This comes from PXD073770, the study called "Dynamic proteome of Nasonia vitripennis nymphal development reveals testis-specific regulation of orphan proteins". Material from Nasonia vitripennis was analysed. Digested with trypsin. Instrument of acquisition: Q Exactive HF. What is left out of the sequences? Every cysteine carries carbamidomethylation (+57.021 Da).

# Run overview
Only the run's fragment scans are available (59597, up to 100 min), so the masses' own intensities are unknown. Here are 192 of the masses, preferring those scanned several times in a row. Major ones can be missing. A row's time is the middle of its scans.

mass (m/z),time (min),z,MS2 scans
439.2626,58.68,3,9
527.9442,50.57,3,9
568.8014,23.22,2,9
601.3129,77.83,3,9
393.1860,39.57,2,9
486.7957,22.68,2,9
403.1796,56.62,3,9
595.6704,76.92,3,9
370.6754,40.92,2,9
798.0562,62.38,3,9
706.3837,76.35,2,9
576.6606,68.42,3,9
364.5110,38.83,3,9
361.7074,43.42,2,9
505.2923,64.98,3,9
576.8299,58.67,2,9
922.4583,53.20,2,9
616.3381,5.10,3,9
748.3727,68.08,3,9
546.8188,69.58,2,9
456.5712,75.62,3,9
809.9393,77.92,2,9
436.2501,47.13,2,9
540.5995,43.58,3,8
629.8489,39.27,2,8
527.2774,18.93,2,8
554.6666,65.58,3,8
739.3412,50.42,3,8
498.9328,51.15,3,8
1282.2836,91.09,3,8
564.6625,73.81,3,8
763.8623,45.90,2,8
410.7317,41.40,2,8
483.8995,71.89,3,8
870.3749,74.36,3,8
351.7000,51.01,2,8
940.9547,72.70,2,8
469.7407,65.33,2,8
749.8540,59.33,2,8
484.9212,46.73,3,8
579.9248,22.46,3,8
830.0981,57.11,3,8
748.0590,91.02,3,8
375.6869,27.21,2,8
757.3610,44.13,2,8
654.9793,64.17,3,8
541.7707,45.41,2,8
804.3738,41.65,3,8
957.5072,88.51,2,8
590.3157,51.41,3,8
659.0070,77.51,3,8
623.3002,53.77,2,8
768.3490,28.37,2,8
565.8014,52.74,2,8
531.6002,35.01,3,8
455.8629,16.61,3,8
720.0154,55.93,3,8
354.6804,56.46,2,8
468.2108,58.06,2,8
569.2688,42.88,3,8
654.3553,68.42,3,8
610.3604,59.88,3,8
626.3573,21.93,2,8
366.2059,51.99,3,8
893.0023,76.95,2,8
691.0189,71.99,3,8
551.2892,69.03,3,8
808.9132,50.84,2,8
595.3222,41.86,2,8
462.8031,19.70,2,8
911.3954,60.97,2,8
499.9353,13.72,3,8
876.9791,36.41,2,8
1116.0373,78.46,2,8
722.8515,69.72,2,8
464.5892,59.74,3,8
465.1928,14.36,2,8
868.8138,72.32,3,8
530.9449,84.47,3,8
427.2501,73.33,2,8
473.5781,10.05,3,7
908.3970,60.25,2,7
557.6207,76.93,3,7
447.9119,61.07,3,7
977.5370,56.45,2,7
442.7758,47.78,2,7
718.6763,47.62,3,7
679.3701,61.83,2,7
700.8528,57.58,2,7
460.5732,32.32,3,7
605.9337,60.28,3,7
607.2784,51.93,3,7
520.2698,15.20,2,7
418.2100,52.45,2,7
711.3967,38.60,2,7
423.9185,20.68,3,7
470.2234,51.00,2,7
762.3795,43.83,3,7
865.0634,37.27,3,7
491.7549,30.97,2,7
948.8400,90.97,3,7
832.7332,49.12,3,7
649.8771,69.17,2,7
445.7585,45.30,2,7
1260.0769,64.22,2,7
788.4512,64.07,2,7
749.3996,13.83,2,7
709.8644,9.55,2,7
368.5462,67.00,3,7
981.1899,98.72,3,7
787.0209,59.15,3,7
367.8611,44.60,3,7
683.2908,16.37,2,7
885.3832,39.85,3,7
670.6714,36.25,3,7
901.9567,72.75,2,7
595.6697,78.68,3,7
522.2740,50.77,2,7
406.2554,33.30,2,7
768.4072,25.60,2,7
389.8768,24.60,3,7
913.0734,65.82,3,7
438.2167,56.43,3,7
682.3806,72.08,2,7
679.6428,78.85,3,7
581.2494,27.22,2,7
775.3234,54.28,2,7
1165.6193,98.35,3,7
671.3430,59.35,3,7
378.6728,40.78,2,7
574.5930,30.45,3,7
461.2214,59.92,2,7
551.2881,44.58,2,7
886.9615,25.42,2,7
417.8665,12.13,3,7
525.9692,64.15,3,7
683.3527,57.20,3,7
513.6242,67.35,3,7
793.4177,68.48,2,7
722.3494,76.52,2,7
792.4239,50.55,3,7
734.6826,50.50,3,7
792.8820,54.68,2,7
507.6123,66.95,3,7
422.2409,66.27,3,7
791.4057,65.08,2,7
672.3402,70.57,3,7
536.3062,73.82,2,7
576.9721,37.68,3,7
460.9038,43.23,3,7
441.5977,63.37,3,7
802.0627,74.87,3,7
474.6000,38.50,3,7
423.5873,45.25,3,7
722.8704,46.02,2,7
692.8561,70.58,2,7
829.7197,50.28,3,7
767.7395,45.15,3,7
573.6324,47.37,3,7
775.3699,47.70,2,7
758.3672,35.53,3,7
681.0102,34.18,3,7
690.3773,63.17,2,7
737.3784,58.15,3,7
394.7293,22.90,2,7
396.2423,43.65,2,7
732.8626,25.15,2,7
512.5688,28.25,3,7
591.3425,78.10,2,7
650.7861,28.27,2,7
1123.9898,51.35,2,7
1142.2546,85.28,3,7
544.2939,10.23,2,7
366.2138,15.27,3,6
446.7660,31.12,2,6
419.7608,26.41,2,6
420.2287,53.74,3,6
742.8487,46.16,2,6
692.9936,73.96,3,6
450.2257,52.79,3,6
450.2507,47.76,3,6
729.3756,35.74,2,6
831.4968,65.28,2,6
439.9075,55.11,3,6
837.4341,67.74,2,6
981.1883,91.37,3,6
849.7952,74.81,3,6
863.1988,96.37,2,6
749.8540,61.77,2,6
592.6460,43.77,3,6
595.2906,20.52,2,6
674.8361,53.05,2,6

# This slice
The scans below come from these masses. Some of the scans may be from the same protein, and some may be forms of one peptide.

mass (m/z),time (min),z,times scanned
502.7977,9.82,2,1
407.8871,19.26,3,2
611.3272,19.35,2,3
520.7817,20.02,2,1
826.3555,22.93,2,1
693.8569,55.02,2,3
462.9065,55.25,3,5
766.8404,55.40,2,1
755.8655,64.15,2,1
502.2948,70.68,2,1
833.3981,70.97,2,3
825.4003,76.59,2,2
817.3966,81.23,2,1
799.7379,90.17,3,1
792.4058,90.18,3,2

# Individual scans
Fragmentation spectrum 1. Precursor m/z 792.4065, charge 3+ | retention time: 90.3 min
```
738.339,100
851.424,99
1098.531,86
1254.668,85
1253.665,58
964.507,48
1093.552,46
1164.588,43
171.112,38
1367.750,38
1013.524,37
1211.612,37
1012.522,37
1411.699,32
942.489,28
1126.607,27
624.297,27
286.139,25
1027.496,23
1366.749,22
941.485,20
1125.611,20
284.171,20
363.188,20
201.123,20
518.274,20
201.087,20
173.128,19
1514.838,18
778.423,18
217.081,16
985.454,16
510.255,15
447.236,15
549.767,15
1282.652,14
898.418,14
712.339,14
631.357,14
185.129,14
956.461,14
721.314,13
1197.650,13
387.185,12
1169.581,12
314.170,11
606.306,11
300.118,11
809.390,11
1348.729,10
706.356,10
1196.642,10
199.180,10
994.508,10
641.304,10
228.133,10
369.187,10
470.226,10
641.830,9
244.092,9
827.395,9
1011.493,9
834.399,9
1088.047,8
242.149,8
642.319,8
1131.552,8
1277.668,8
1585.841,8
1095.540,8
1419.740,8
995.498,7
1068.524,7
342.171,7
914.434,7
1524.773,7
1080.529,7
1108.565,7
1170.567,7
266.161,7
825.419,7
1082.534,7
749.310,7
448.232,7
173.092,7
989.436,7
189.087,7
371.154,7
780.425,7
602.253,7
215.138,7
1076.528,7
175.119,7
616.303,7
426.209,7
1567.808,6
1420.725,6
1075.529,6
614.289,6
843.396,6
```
Proposed peptide: LSWADVHFAAIAELINNFSEK
Chance of being right: 99%
Other candidates: none found
Marked peaks: y3-H2O^2 = 173.092; a2 = 173.128; internal AI = 185.129; internal SE-CO = 189.087; internal AE = 201.087; b2 = 201.123; internal SE = 217.081; internal IN = 228.133; internal ADV = 286.139; internal IAE = 314.170; y3 = 363.188; b3-H2O = 369.187; y7^2 = 426.209; y4 = 510.255; b10^2 = 549.767; b11^2 = 606.306; y5 = 624.297; b12^2 = 641.830; b13^2 = 706.356; y6-NH3 = 721.314; y6 = 738.339; b7 = 809.390; y7-NH3 = 834.399; y7 = 851.424; b8 = 956.461; y8 = 964.507; b9 = 1027.496; y9-H2O = 1075.529; y9-NH3 = 1076.528; b10-H2O = 1080.529; y19^2 = 1088.047; y9 = 1093.552; b10 = 1098.531; y20^2 = 1131.552; y10 = 1164.588; b11 = 1211.612; y11 = 1277.668; b12 = 1282.652; b13 = 1411.699; y13 = 1419.740; b14 = 1524.773

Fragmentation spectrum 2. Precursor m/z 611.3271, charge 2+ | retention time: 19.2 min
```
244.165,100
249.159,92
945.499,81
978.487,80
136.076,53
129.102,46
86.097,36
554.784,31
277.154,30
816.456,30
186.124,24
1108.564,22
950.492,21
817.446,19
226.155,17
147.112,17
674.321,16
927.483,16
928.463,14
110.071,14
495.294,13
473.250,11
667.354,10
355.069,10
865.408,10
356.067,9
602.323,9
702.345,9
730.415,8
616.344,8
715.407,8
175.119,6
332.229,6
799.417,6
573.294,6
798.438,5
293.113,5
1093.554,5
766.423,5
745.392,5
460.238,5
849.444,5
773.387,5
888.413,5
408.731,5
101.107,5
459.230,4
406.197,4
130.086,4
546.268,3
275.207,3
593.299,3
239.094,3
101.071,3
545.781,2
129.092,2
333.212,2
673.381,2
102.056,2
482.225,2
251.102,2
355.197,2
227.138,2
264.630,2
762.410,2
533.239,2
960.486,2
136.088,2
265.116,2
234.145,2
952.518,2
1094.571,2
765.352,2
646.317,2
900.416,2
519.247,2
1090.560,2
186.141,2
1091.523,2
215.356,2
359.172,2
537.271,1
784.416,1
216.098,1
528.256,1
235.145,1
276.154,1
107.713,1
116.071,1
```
Proposed peptide: LYETVRSEPK
Chance of being right: 99%
Other candidates: none found
Marked peaks: imm. L/I = 86.097; imm. K = 101.107; imm. E = 102.056; y1-H2O = 129.102; y1-NH3 = 130.086; imm. Y = 136.076; y1 = 147.112; y2-H2O = 226.155; y2-NH3 = 227.138; y2 = 244.165; a2 = 249.159; internal YE-CO = 265.116; b2 = 277.154; internal YE = 293.113; y3-H2O = 355.197; b3 = 406.197; y7^2 = 408.731; y4 = 460.238; y8^2 = 473.250; y9-H2O^2 = 545.781; y9-NH3^2 = 546.268; y9^2 = 554.784; precursor-H2O^2 = 602.323; y5 = 616.344; y6 = 715.407; b6-NH3 = 745.392; b6 = 762.410; y7-H2O = 798.438; y7 = 816.456; b7 = 849.444; y8-H2O = 927.483; y8-NH3 = 928.463; y8 = 945.499; a8 = 950.492; b8 = 978.487; y9-H2O = 1090.560; y9 = 1108.564

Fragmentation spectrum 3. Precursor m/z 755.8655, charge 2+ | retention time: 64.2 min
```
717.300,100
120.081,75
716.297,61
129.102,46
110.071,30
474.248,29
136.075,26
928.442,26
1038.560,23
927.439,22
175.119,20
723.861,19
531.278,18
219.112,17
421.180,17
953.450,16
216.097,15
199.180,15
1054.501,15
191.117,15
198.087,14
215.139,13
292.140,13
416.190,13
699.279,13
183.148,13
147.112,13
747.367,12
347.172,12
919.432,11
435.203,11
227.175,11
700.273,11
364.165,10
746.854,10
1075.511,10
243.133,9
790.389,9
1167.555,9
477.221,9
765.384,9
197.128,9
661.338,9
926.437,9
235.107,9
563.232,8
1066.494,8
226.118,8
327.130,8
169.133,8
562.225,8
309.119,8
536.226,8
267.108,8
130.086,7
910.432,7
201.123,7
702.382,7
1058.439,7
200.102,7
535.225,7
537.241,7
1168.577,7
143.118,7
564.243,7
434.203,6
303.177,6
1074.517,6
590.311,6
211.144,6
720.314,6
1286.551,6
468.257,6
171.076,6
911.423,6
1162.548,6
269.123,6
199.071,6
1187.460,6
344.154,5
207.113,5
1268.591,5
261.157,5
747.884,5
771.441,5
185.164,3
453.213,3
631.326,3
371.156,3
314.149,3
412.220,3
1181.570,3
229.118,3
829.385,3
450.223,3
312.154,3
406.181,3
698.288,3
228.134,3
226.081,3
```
Proposed peptide: LETTFEEAIAACR
Chance of being right: 99%
Other candidates: none found
Marked peaks: imm. F = 120.081; y1 = 175.119; a2 = 215.139; b2 = 243.133; y3 = 406.181; y4 = 477.221; y5 = 590.311; y6 = 661.338; precursor-H2O^2 = 746.854; y7 = 790.389; y8 = 919.432; y9 = 1066.494; y10 = 1167.555; y11 = 1268.591

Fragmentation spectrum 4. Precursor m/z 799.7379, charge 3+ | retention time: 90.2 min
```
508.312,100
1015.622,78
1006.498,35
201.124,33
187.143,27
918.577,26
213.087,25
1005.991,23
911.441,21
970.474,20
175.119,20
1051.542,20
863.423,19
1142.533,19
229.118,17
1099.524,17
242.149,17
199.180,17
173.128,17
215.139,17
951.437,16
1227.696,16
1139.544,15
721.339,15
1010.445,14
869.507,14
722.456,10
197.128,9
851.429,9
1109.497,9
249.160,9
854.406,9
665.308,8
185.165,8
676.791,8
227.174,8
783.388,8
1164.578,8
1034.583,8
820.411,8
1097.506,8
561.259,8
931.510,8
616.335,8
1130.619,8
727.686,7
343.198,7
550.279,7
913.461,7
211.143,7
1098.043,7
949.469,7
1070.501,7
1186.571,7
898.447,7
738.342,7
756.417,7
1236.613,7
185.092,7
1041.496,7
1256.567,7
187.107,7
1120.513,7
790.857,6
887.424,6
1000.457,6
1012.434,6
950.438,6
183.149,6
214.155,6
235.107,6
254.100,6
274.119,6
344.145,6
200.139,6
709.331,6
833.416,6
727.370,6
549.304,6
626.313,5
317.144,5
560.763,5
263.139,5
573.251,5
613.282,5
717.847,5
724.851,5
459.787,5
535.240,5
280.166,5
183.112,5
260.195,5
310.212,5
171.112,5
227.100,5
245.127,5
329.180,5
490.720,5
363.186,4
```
Proposed peptide: no confident match

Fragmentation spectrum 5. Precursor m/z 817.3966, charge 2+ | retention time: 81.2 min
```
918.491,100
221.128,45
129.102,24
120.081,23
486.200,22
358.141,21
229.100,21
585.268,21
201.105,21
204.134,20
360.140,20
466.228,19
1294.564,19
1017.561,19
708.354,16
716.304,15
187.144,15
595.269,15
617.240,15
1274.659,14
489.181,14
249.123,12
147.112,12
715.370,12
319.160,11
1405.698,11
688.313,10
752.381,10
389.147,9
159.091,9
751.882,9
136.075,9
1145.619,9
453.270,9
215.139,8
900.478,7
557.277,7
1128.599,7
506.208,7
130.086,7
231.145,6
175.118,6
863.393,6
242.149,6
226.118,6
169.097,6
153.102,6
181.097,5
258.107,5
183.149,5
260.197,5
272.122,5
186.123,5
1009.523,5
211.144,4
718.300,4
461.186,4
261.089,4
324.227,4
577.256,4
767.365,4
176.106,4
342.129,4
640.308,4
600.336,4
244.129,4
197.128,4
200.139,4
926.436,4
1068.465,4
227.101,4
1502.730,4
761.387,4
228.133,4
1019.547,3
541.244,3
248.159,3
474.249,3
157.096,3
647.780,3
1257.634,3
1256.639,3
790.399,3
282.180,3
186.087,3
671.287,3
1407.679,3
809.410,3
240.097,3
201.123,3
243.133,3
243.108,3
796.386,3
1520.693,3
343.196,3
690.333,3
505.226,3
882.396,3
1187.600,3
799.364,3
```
Proposed peptide: MPMEQVPILEFDGK
Chance of being right: 90%
Other candidates: none found
Marked peaks: imm. F = 120.081; y1-H2O = 129.102; y1-NH3 = 130.086; y1 = 147.112; internal PI-CO = 183.149; y2-H2O = 186.123; internal VP = 197.128; internal QV-CO = 200.139; a2 = 201.105; y2 = 204.134; internal PI = 211.144; internal LE-CO = 215.139; internal QV = 228.133; b2 = 229.100; internal EQ-H2O = 240.097; internal LE = 243.133; internal EQ = 258.107; internal ME = 261.089; y3 = 319.160; internal PIL = 324.227; b3-H2O = 342.129; internal PME = 358.141; b3 = 360.140; internal MEQ = 389.147; internal PILE = 453.270; a4 = 461.186; y4 = 466.228; internal PMEQ = 486.200; b4 = 489.181; internal LEFD = 505.226; y5-H2O = 577.256; internal PMEQV = 585.268; y5 = 595.269; internal PILEF = 600.336; b5 = 617.240; a6 = 688.313; y6 = 708.354; b6 = 716.304; y13^2 = 751.882; y13^2 13C = 752.381; y8-H2O = 900.478; y8 = 918.491; b8 = 926.436; y9 = 1017.561; y10-NH3 = 1128.599; y10 = 1145.619; y11-H2O = 1256.639; y11-NH3 = 1257.634; y11 = 1274.659; y12 = 1405.698

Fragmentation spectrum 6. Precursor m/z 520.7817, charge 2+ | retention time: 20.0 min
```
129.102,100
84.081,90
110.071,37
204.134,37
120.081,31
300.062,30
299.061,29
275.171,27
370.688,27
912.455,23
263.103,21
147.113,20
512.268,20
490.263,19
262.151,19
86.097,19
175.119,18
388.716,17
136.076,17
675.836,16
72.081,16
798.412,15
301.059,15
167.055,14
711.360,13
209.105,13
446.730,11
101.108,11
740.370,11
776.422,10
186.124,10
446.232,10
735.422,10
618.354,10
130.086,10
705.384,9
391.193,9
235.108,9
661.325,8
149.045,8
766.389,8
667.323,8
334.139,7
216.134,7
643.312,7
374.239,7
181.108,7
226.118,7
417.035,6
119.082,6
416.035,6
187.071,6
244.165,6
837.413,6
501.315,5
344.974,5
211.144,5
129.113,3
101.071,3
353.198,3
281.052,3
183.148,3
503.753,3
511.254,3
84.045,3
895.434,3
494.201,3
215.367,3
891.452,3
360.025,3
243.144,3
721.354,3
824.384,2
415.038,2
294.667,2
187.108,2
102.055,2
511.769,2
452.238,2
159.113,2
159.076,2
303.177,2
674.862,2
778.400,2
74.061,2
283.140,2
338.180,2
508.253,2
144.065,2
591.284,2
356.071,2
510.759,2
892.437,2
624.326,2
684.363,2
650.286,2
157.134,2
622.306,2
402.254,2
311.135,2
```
Proposed peptide: KNGGYFVAGK
Chance of being right: 99%
Other candidates: none found
Marked peaks: imm. V = 72.081; imm. K-NH3 = 84.081; a1 = 101.108; imm. F = 120.081; y1-H2O = 129.102; y1-NH3 = 130.086; imm. Y = 136.076; y1 = 147.113; y2-H2O = 186.124; y2-NH3 = 187.108; y2 = 204.134; b2-NH3 = 226.118; b2 = 243.144; y3 = 275.171; b3-NH3 = 283.140; y4 = 374.239; y8-NH3^2 = 391.193; precursor-H2O^2 = 511.769; precursor-NH3^2 = 512.268; b6-NH3 = 650.286; b6 = 667.323; b7 = 766.389; y8 = 798.412; y9-NH3 = 895.434; y9 = 912.455

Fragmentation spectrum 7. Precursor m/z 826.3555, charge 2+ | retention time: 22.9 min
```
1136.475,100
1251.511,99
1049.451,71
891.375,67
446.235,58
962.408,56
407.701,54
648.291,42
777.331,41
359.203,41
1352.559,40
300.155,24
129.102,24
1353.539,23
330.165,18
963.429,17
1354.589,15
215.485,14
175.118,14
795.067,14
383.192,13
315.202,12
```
Proposed peptide: ADLTDSSANESDSPSR
Chance of being right: 99%
Other candidates: none found
Marked peaks: y1 = 175.118; b3 = 300.155; internal DLT = 330.165; y3 = 359.203; b4-H2O = 383.192; y4 = 446.235; y6 = 648.291; y7 = 777.331; y8 = 891.375; y9 = 962.408; y10 = 1049.451; y11 = 1136.475; y12 = 1251.511; y13 = 1352.559

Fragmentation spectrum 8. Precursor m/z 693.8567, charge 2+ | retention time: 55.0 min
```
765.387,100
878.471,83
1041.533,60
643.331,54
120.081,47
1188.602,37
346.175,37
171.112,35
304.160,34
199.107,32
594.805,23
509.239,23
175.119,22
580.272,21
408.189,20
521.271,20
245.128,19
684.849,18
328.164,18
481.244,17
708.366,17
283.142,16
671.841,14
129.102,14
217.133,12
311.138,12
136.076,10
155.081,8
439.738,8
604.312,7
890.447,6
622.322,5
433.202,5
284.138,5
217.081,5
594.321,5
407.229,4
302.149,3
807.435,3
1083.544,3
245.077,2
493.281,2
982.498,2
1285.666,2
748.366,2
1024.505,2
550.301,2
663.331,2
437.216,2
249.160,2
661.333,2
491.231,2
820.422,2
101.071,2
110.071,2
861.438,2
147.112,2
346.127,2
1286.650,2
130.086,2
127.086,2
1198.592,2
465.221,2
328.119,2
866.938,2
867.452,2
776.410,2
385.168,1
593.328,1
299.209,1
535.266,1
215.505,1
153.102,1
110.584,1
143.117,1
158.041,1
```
Proposed peptide: TPFYLGKFEER
Chance of being right: 99%
Other candidates: none found
Marked peaks: imm. F = 120.081; imm. Y = 136.076; a2 = 171.112; y1 = 175.119; b2 = 199.107; internal PF-CO = 217.133; internal PF = 245.128; internal FY-CO = 283.142; internal LGK = 299.209; y2 = 304.160; internal FY = 311.138; b3-H2O = 328.164; b3 = 346.175; internal PFY = 408.189; y3 = 433.202; y7^2 = 439.738; a4 = 481.244; b4-H2O = 491.231; b4 = 509.239; y8^2 = 521.271; y4 = 580.272; y9^2 = 594.805; b5-H2O = 604.312; b5 = 622.322; y10^2 = 643.331; b6-H2O = 661.333; precursor-H2O^2 = 684.849; y5 = 708.366; y6-NH3 = 748.366; y6 = 765.387; b7 = 807.435; y7-NH3 = 861.438; y7 = 878.471; y8-NH3 = 1024.505; y8 = 1041.533; b9 = 1083.544; y9 = 1188.602

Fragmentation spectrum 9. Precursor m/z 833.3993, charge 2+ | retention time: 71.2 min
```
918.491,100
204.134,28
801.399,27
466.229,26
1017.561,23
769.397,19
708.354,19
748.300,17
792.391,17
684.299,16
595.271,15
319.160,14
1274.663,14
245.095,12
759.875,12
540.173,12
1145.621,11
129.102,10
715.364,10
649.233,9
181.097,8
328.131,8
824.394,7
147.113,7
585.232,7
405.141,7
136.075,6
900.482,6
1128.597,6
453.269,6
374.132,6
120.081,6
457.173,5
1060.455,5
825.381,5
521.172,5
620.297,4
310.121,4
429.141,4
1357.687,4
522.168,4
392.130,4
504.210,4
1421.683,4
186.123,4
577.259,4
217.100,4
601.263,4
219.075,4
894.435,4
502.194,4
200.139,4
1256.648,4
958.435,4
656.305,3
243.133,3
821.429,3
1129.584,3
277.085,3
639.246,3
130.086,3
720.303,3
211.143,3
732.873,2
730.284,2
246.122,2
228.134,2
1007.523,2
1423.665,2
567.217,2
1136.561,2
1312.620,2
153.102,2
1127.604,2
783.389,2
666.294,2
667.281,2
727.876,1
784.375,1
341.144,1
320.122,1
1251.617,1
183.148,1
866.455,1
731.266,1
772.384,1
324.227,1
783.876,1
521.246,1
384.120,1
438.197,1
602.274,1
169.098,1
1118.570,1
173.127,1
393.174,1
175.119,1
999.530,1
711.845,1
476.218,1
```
Compared with scan 5, the neutral mass is about 32.01 Da heavier. Recurring here: that scan's y3, y4, y5, y6, y8, y9, y10 and y11. Moved by the same mass: scan 5's b5 to 649.233, b6 to 748.300, b8 to 958.435.
Proposed peptide: M(ox)PM(ox)EQVPILEFDGK
Chance of being right: 99%
Other candidates: none found
Marked peaks: imm. F = 120.081; y1-H2O = 129.102; y1-NH3 = 130.086; y1 = 147.113; b2-CH4SO = 181.097; internal PI-CO = 183.148; y2-H2O = 186.123; internal QV-CO = 200.139; y2 = 204.134; internal PI = 211.143; a2 = 217.100; internal QV = 228.134; internal LE = 243.133; b2 = 245.095; internal M(ox)E = 277.085; y3 = 319.160; internal FDG = 320.122; internal PIL = 324.227; b3-CH4SO = 328.131; b3 = 392.130; internal M(ox)EQ = 405.141; internal PILE = 453.269; b4-CH4SO = 457.173; y4 = 466.229; internal PM(ox)EQ = 502.194; internal M(ox)EQV = 504.210; b4 = 521.172; y5-H2O = 577.259; b5-CH4SO = 585.232; y5 = 595.271; internal PM(ox)EQV = 601.263; b5 = 649.233; b6-CH4SO = 684.299; y6 = 708.354; internal PILEFD = 715.364; a6 = 720.303; y13-CH4SO^2 = 727.876; b6-H2O = 730.284; b6-NH3 = 731.266; b6 = 748.300; y13^2 = 759.875; precursor-CH4SO^2 = 801.399; precursor-H2O^2 = 824.394; b8-CH4SO = 894.435; y8-H2O = 900.482; y8 = 918.491; b8 = 958.435; b9-CH4SO = 1007.523; y9 = 1017.561; y10-H2O = 1127.604; y10-NH3 = 1128.597; b10-CH4SO = 1136.561; y10 = 1145.621; y11-H2O = 1256.648; y11 = 1274.663; y12 = 1421.683

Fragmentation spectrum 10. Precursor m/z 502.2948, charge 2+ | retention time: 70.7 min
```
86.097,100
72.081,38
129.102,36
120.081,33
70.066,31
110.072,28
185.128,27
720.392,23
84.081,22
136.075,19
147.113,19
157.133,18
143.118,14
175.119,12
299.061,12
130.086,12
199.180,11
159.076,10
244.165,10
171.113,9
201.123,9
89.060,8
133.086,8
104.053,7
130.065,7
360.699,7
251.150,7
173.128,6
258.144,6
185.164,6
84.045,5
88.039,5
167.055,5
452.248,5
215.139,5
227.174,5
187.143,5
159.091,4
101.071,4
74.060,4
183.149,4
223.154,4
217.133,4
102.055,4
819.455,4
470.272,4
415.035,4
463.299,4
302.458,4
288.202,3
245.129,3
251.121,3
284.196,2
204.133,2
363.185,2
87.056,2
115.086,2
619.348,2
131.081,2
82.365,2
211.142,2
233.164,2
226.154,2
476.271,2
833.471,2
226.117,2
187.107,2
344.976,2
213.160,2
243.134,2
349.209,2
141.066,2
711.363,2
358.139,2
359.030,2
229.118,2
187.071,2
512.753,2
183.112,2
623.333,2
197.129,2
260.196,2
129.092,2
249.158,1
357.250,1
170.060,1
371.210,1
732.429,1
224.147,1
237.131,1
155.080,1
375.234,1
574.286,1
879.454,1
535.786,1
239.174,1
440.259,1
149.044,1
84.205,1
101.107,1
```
Proposed peptide: ALVPFLSEK
Chance of being right: 99%
Other candidates: none found
Marked peaks: imm. P = 70.066; imm. V = 72.081; imm. E-H2O = 84.045; imm. K-NH3 = 84.081; imm. L/I = 86.097; imm. K = 101.107; imm. E = 102.055; imm. F = 120.081; y1-H2O = 129.102; y1-NH3 = 130.086; y1 = 147.113; a2 = 157.133; internal LS-CO = 173.128; internal LS-H2O = 183.112; b2 = 185.128; internal LV-CO = 185.164; internal VP = 197.129; internal LS = 201.123; internal LV = 213.160; internal PF-CO = 217.133; internal PF = 245.129; y2-H2O = 258.144; b3 = 284.196; y6^2 = 360.699; y3 = 363.185; y4 = 476.271; internal PFLSE = 574.286; y5 = 623.333; y6 = 720.392; y7 = 819.455

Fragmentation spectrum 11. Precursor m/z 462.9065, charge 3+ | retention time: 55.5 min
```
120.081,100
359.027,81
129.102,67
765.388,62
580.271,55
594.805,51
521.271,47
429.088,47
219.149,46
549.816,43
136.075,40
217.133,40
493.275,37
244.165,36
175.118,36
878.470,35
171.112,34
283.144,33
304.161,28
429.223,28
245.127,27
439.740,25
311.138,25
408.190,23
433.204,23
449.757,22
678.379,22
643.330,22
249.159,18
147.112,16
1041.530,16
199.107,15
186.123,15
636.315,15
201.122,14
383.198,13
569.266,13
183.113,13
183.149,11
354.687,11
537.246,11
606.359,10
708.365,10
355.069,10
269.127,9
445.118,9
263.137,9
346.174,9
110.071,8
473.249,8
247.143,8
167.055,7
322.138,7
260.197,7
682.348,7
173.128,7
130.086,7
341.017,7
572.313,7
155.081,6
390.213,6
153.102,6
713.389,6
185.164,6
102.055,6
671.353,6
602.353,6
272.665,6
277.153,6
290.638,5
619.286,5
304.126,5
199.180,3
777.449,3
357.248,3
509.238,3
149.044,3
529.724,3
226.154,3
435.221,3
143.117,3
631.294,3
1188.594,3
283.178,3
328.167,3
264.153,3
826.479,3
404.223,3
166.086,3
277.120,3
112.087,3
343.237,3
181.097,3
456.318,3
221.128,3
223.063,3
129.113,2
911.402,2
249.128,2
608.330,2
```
Same neutral mass as scan 8, in a different charge state and at about the same time. The peaks in common include scan 8's y6, y7, y7^2, y8, y8^2, y9, y9^2 and y10^2.
Proposed peptide: TPFYLGKFEER
Chance of being right: 99%
Other candidates: none found
Marked peaks: imm. E = 102.055; imm. R-NH3 = 112.087; imm. F = 120.081; imm. R = 129.113; imm. Y = 136.075; a2 = 171.112; y1 = 175.118; b2-H2O = 181.097; internal GK = 186.123; b2 = 199.107; internal PF-CO = 217.133; internal PF = 245.127; internal YL-CO = 249.159; internal FE = 277.120; internal YL = 277.153; internal FY-CO = 283.144; y4^2 = 290.638; y2 = 304.161; internal FY = 311.138; b3-H2O = 328.167; b3 = 346.174; y5^2 = 354.687; y6^2 = 383.198; b7^2 = 404.223; internal PFY = 408.190; y10^3 = 429.223; y3 = 433.204; y7^2 = 439.740; b4 = 509.238; y8^2 = 521.271; y4 = 580.271; y9^2 = 594.805; y10^2 = 643.330; y5 = 708.365; y6 = 765.388; y7 = 878.470; y8 = 1041.530; y9 = 1188.594

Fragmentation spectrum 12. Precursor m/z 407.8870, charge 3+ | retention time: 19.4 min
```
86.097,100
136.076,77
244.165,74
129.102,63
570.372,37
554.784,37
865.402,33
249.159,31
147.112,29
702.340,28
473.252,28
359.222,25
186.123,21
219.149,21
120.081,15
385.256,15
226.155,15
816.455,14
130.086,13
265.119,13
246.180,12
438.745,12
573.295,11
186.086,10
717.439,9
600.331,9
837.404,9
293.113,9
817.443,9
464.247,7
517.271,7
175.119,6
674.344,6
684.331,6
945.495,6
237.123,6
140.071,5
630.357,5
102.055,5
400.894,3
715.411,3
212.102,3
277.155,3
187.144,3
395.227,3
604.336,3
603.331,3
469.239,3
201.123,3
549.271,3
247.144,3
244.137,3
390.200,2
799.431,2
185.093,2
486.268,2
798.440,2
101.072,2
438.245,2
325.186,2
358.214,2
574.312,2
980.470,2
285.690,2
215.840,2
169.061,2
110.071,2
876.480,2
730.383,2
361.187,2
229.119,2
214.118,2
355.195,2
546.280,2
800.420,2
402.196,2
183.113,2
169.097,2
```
Same neutral mass as scan 2, at another charge and at about the same time. The peaks in common include that scan's b2, y1, y2, y6, y7, y8, y8^2 and y9^2.
Proposed peptide: LYETVRSEPK
Chance of being right: 99%
Other candidates: none found
Marked peaks: imm. L/I = 86.097; imm. E = 102.055; y1-H2O = 129.102; y1-NH3 = 130.086; imm. Y = 136.076; y1 = 147.112; internal TV-H2O = 183.113; internal TV = 201.123; y2-H2O = 226.155; y2 = 244.165; a2 = 249.159; internal YE-CO = 265.119; b2 = 277.155; internal YE = 293.113; y3-H2O = 355.195; y8-H2O^2 = 464.247; y8^2 = 473.252; internal ETVR = 486.268; y9^2 = 554.784; y6 = 715.411; y7-H2O = 798.440; y7-NH3 = 799.431; y7 = 816.455; y8 = 945.495

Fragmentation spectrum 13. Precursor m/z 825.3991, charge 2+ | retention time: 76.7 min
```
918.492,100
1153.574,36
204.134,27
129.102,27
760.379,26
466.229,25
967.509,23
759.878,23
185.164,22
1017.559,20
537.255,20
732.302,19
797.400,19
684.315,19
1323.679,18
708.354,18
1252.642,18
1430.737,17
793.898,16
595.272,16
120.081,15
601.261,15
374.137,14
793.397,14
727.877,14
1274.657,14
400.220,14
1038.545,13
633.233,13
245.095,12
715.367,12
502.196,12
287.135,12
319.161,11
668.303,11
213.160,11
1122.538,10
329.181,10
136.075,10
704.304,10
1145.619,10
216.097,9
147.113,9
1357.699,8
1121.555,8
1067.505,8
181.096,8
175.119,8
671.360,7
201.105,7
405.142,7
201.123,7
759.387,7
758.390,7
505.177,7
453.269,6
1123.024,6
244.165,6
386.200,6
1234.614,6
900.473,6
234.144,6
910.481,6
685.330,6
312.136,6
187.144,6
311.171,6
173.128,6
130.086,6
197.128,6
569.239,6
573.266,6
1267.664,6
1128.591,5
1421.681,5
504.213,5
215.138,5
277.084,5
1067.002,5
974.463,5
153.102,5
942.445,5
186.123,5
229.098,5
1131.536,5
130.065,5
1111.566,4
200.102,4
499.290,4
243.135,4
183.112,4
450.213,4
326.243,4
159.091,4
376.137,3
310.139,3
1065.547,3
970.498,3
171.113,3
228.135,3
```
Against scan 9, the neutral mass is about 16.00 Da lighter. The peaks in common include scan 9's y4, y5, y6, y8, y9, y10, y11 and y13^2. Shifted by that mass: that scan's b2 to 229.098, b3 to 376.137, b4 to 505.177, b5 to 633.233, b6 to 732.302.
Proposed peptide: MPM(ox)EQVPILEFDGK
Chance of being right: 95%
Other candidates: none found
Marked peaks: imm. F = 120.081; y1-H2O = 129.102; y1-NH3 = 130.086; y1 = 147.113; y2-H2O = 186.123; a2 = 201.105; y2 = 204.134; b2 = 229.098; b3-CH4SO = 312.136; y3 = 319.161; internal PM(ox)E = 374.137; b3 = 376.137; internal M(ox)EQ = 405.142; internal PILE = 453.269; y4 = 466.229; internal PM(ox)EQ = 502.196; internal M(ox)EQV = 504.213; b4 = 505.177; b5-CH4SO = 569.239; y5 = 595.272; internal PM(ox)EQV = 601.261; b5 = 633.233; b6-CH4SO = 668.303; a6 = 704.304; y6 = 708.354; internal PILEFD = 715.367; y13-CH4SO^2 = 727.877; b6 = 732.302; y13^2 = 759.878; y13^2 13C = 760.379; precursor-CH4SO^2 = 793.397; precursor-CH4SO^2 13C = 793.898; y8-H2O = 900.473; y8 = 918.492; b8 = 942.445; y9 = 1017.559; y10-NH3 = 1128.591; y10 = 1145.619; y11 = 1274.657; y12-CH4SO = 1357.699

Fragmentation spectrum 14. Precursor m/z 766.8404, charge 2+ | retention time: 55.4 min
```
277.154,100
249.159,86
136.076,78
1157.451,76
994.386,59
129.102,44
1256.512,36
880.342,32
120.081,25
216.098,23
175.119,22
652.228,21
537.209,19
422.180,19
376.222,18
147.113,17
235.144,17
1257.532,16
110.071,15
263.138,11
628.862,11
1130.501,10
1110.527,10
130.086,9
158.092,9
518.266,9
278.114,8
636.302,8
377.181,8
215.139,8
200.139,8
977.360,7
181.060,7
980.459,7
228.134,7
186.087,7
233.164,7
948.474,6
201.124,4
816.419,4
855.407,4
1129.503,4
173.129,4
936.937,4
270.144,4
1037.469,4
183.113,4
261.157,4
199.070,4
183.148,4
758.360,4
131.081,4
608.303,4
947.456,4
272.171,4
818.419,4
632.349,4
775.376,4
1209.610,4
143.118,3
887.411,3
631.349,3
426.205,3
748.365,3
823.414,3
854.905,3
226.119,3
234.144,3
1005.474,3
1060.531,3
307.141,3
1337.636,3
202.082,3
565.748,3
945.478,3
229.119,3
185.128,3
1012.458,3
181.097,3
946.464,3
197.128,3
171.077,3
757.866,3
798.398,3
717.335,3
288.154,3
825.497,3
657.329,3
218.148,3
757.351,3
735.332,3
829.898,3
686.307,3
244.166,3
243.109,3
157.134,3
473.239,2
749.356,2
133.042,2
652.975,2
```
Proposed peptide: LYVYNIDDDSCR
Chance of being right: 99%
Other candidates: none found
Marked peaks: imm. C(cam) = 133.042; imm. Y = 136.076; y1-NH3 = 158.092; y1 = 175.119; internal NI-CO = 200.139; internal ID-CO = 201.124; internal NI = 228.134; internal ID = 229.119; internal YV-CO = 235.144; a2 = 249.159; internal YV = 263.138; b2 = 277.154; internal YN = 278.114; b3 = 376.222; internal VYN = 377.181; y3 = 422.180; y4 = 537.209; b5-NH3 = 636.302; y5 = 652.228; y7 = 880.342; y8-NH3 = 977.360; y8 = 994.386; y9 = 1157.451; y10 = 1256.512

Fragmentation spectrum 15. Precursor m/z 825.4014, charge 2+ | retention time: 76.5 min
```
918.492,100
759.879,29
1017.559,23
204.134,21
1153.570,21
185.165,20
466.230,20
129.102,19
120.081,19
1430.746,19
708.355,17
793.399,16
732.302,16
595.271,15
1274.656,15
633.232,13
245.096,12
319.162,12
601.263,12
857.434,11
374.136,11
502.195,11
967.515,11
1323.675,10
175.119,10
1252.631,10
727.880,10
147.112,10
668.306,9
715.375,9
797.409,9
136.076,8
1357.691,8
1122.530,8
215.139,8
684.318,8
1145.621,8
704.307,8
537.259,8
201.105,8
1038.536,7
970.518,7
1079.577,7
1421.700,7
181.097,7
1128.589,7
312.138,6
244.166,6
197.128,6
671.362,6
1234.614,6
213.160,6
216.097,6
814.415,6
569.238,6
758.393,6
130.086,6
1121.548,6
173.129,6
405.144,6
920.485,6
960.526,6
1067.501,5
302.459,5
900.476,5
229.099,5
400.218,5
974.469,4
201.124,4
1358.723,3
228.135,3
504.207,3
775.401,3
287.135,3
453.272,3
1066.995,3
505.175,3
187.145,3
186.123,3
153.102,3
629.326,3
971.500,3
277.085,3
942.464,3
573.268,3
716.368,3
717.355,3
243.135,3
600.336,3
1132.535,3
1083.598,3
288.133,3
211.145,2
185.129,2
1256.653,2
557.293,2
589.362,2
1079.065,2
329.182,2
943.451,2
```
Same precursor as scan 13 and at about the same time. Recurring here: scan 13's y4, y5, y6, y8, y9, y10, y11 and y13^2.
Proposed peptide: MPM(ox)EQVPILEFDGK
Chance of being right: 99%
Other candidates: none found
Marked peaks: imm. F = 120.081; y1-H2O = 129.102; y1-NH3 = 130.086; y1 = 147.112; y2-H2O = 186.123; internal VP = 197.128; a2 = 201.105; y2 = 204.134; internal PI = 211.145; internal LE-CO = 215.139; internal QV = 228.135; b2 = 229.099; internal LE = 243.135; internal PM(ox) = 245.096; internal M(ox)E = 277.085; b3-CH4SO = 312.138; y3 = 319.162; internal PM(ox)E = 374.136; internal M(ox)EQ = 405.144; internal PILE = 453.272; y4 = 466.230; internal PM(ox)EQ = 502.195; internal M(ox)EQV = 504.207; b4 = 505.175; b5-CH4SO = 569.238; y5 = 595.271; internal PILEF = 600.336; internal PM(ox)EQV = 601.263; y11-NH3^2 = 629.326; b5 = 633.232; b6-CH4SO = 668.306; a6 = 704.307; y6 = 708.355; y13-CH4SO^2 = 727.880; b6 = 732.302; y13^2 = 759.879; precursor-CH4SO^2 = 793.399; y8-H2O = 900.476; y8 = 918.492; y9 = 1017.559; y10-NH3 = 1128.589; y10 = 1145.621; y11-H2O = 1256.653; y11 = 1274.656; y12-CH4SO = 1357.691; y12 = 1421.700

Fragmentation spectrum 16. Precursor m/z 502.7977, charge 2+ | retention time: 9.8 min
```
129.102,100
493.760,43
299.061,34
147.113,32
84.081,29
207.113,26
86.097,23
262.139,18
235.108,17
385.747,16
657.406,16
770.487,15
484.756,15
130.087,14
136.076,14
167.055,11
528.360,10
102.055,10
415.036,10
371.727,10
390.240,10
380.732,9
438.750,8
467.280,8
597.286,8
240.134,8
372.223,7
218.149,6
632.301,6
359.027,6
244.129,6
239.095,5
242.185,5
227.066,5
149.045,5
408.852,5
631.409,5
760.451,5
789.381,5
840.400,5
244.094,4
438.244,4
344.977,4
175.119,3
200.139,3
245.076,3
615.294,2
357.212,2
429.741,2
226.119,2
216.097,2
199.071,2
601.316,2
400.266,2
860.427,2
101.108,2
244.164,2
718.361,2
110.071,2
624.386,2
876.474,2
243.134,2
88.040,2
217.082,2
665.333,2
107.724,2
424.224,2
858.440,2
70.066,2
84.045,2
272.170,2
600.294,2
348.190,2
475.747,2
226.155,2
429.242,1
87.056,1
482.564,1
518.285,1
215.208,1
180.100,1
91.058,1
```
Proposed peptide: AYLEKRPK
Chance of being right: 99%
Other candidates: none found
Marked peaks: imm. P = 70.066; imm. E-H2O = 84.045; imm. K-NH3 = 84.081; imm. L/I = 86.097; imm. K = 101.108; imm. E = 102.055; y1-H2O = 129.102; y1-NH3 = 130.087; imm. Y = 136.076; y1 = 147.113; a2 = 207.113; y2-H2O = 226.155; b2 = 235.108; y2 = 244.164; b3 = 348.190; y6^2 = 385.747; y3 = 400.266; b7^2 = 429.741; y7^2 = 467.280; y4 = 528.360; y5 = 657.406; y6 = 770.487

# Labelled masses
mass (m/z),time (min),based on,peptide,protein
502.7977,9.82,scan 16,AYLEKRPK,glutathione transferase (K7J2N2)
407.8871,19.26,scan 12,LYETVRSEPK,glutathione transferase (K7J2N2)
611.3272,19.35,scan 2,LYETVRSEPK,glutathione transferase (K7J2N2)
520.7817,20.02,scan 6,KNGGYFVAGK,glutathione transferase (K7J2N2)
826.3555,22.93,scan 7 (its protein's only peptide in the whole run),ADLTDSSANESDSPSR,LisH domain-containing protein (A0A7M7LRK9) (rests on one peptide)
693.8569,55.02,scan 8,TPFYLGKFEER,glutathione transferase (K7J2N2)
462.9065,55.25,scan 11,TPFYLGKFEER,glutathione transferase (K7J2N2)
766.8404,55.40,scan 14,LYVYNIDDDSCR,PDZ GRASP-type domain-containing protein (A0A7M7H7N1)
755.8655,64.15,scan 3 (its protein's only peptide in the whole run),LETTFEEAIAACR,Uncharacterized protein (A0A7M7G375) (rests on one peptide)
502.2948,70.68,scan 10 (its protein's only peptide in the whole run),ALVPFLSEK,Proteasome activator complex subunit 4 (A0A7M7QRA0) (rests on one peptide)
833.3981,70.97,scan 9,M(ox)PM(ox)EQVPILEFDGK,glutathione transferase (K7J2N2)
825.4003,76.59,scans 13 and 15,MPM(ox)EQVPILEFDGK,glutathione transferase (K7J2N2)
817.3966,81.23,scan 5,MPMEQVPILEFDGK,glutathione transferase (K7J2N2)
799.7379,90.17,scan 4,not assigned,-
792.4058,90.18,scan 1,LSWADVHFAAIAELINNFSEK,glutathione transferase (K7J2N2)

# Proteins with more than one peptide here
- Scans 1, 2, 5, 6, 8, 9, 11, 12, 13, 15 and 16: 6 peptides of glutathione transferase (100116992, K7J2N2). These scans cover residues 46-59, 125-135, 138-168, 180-189 and 192-199 of its 202 residues.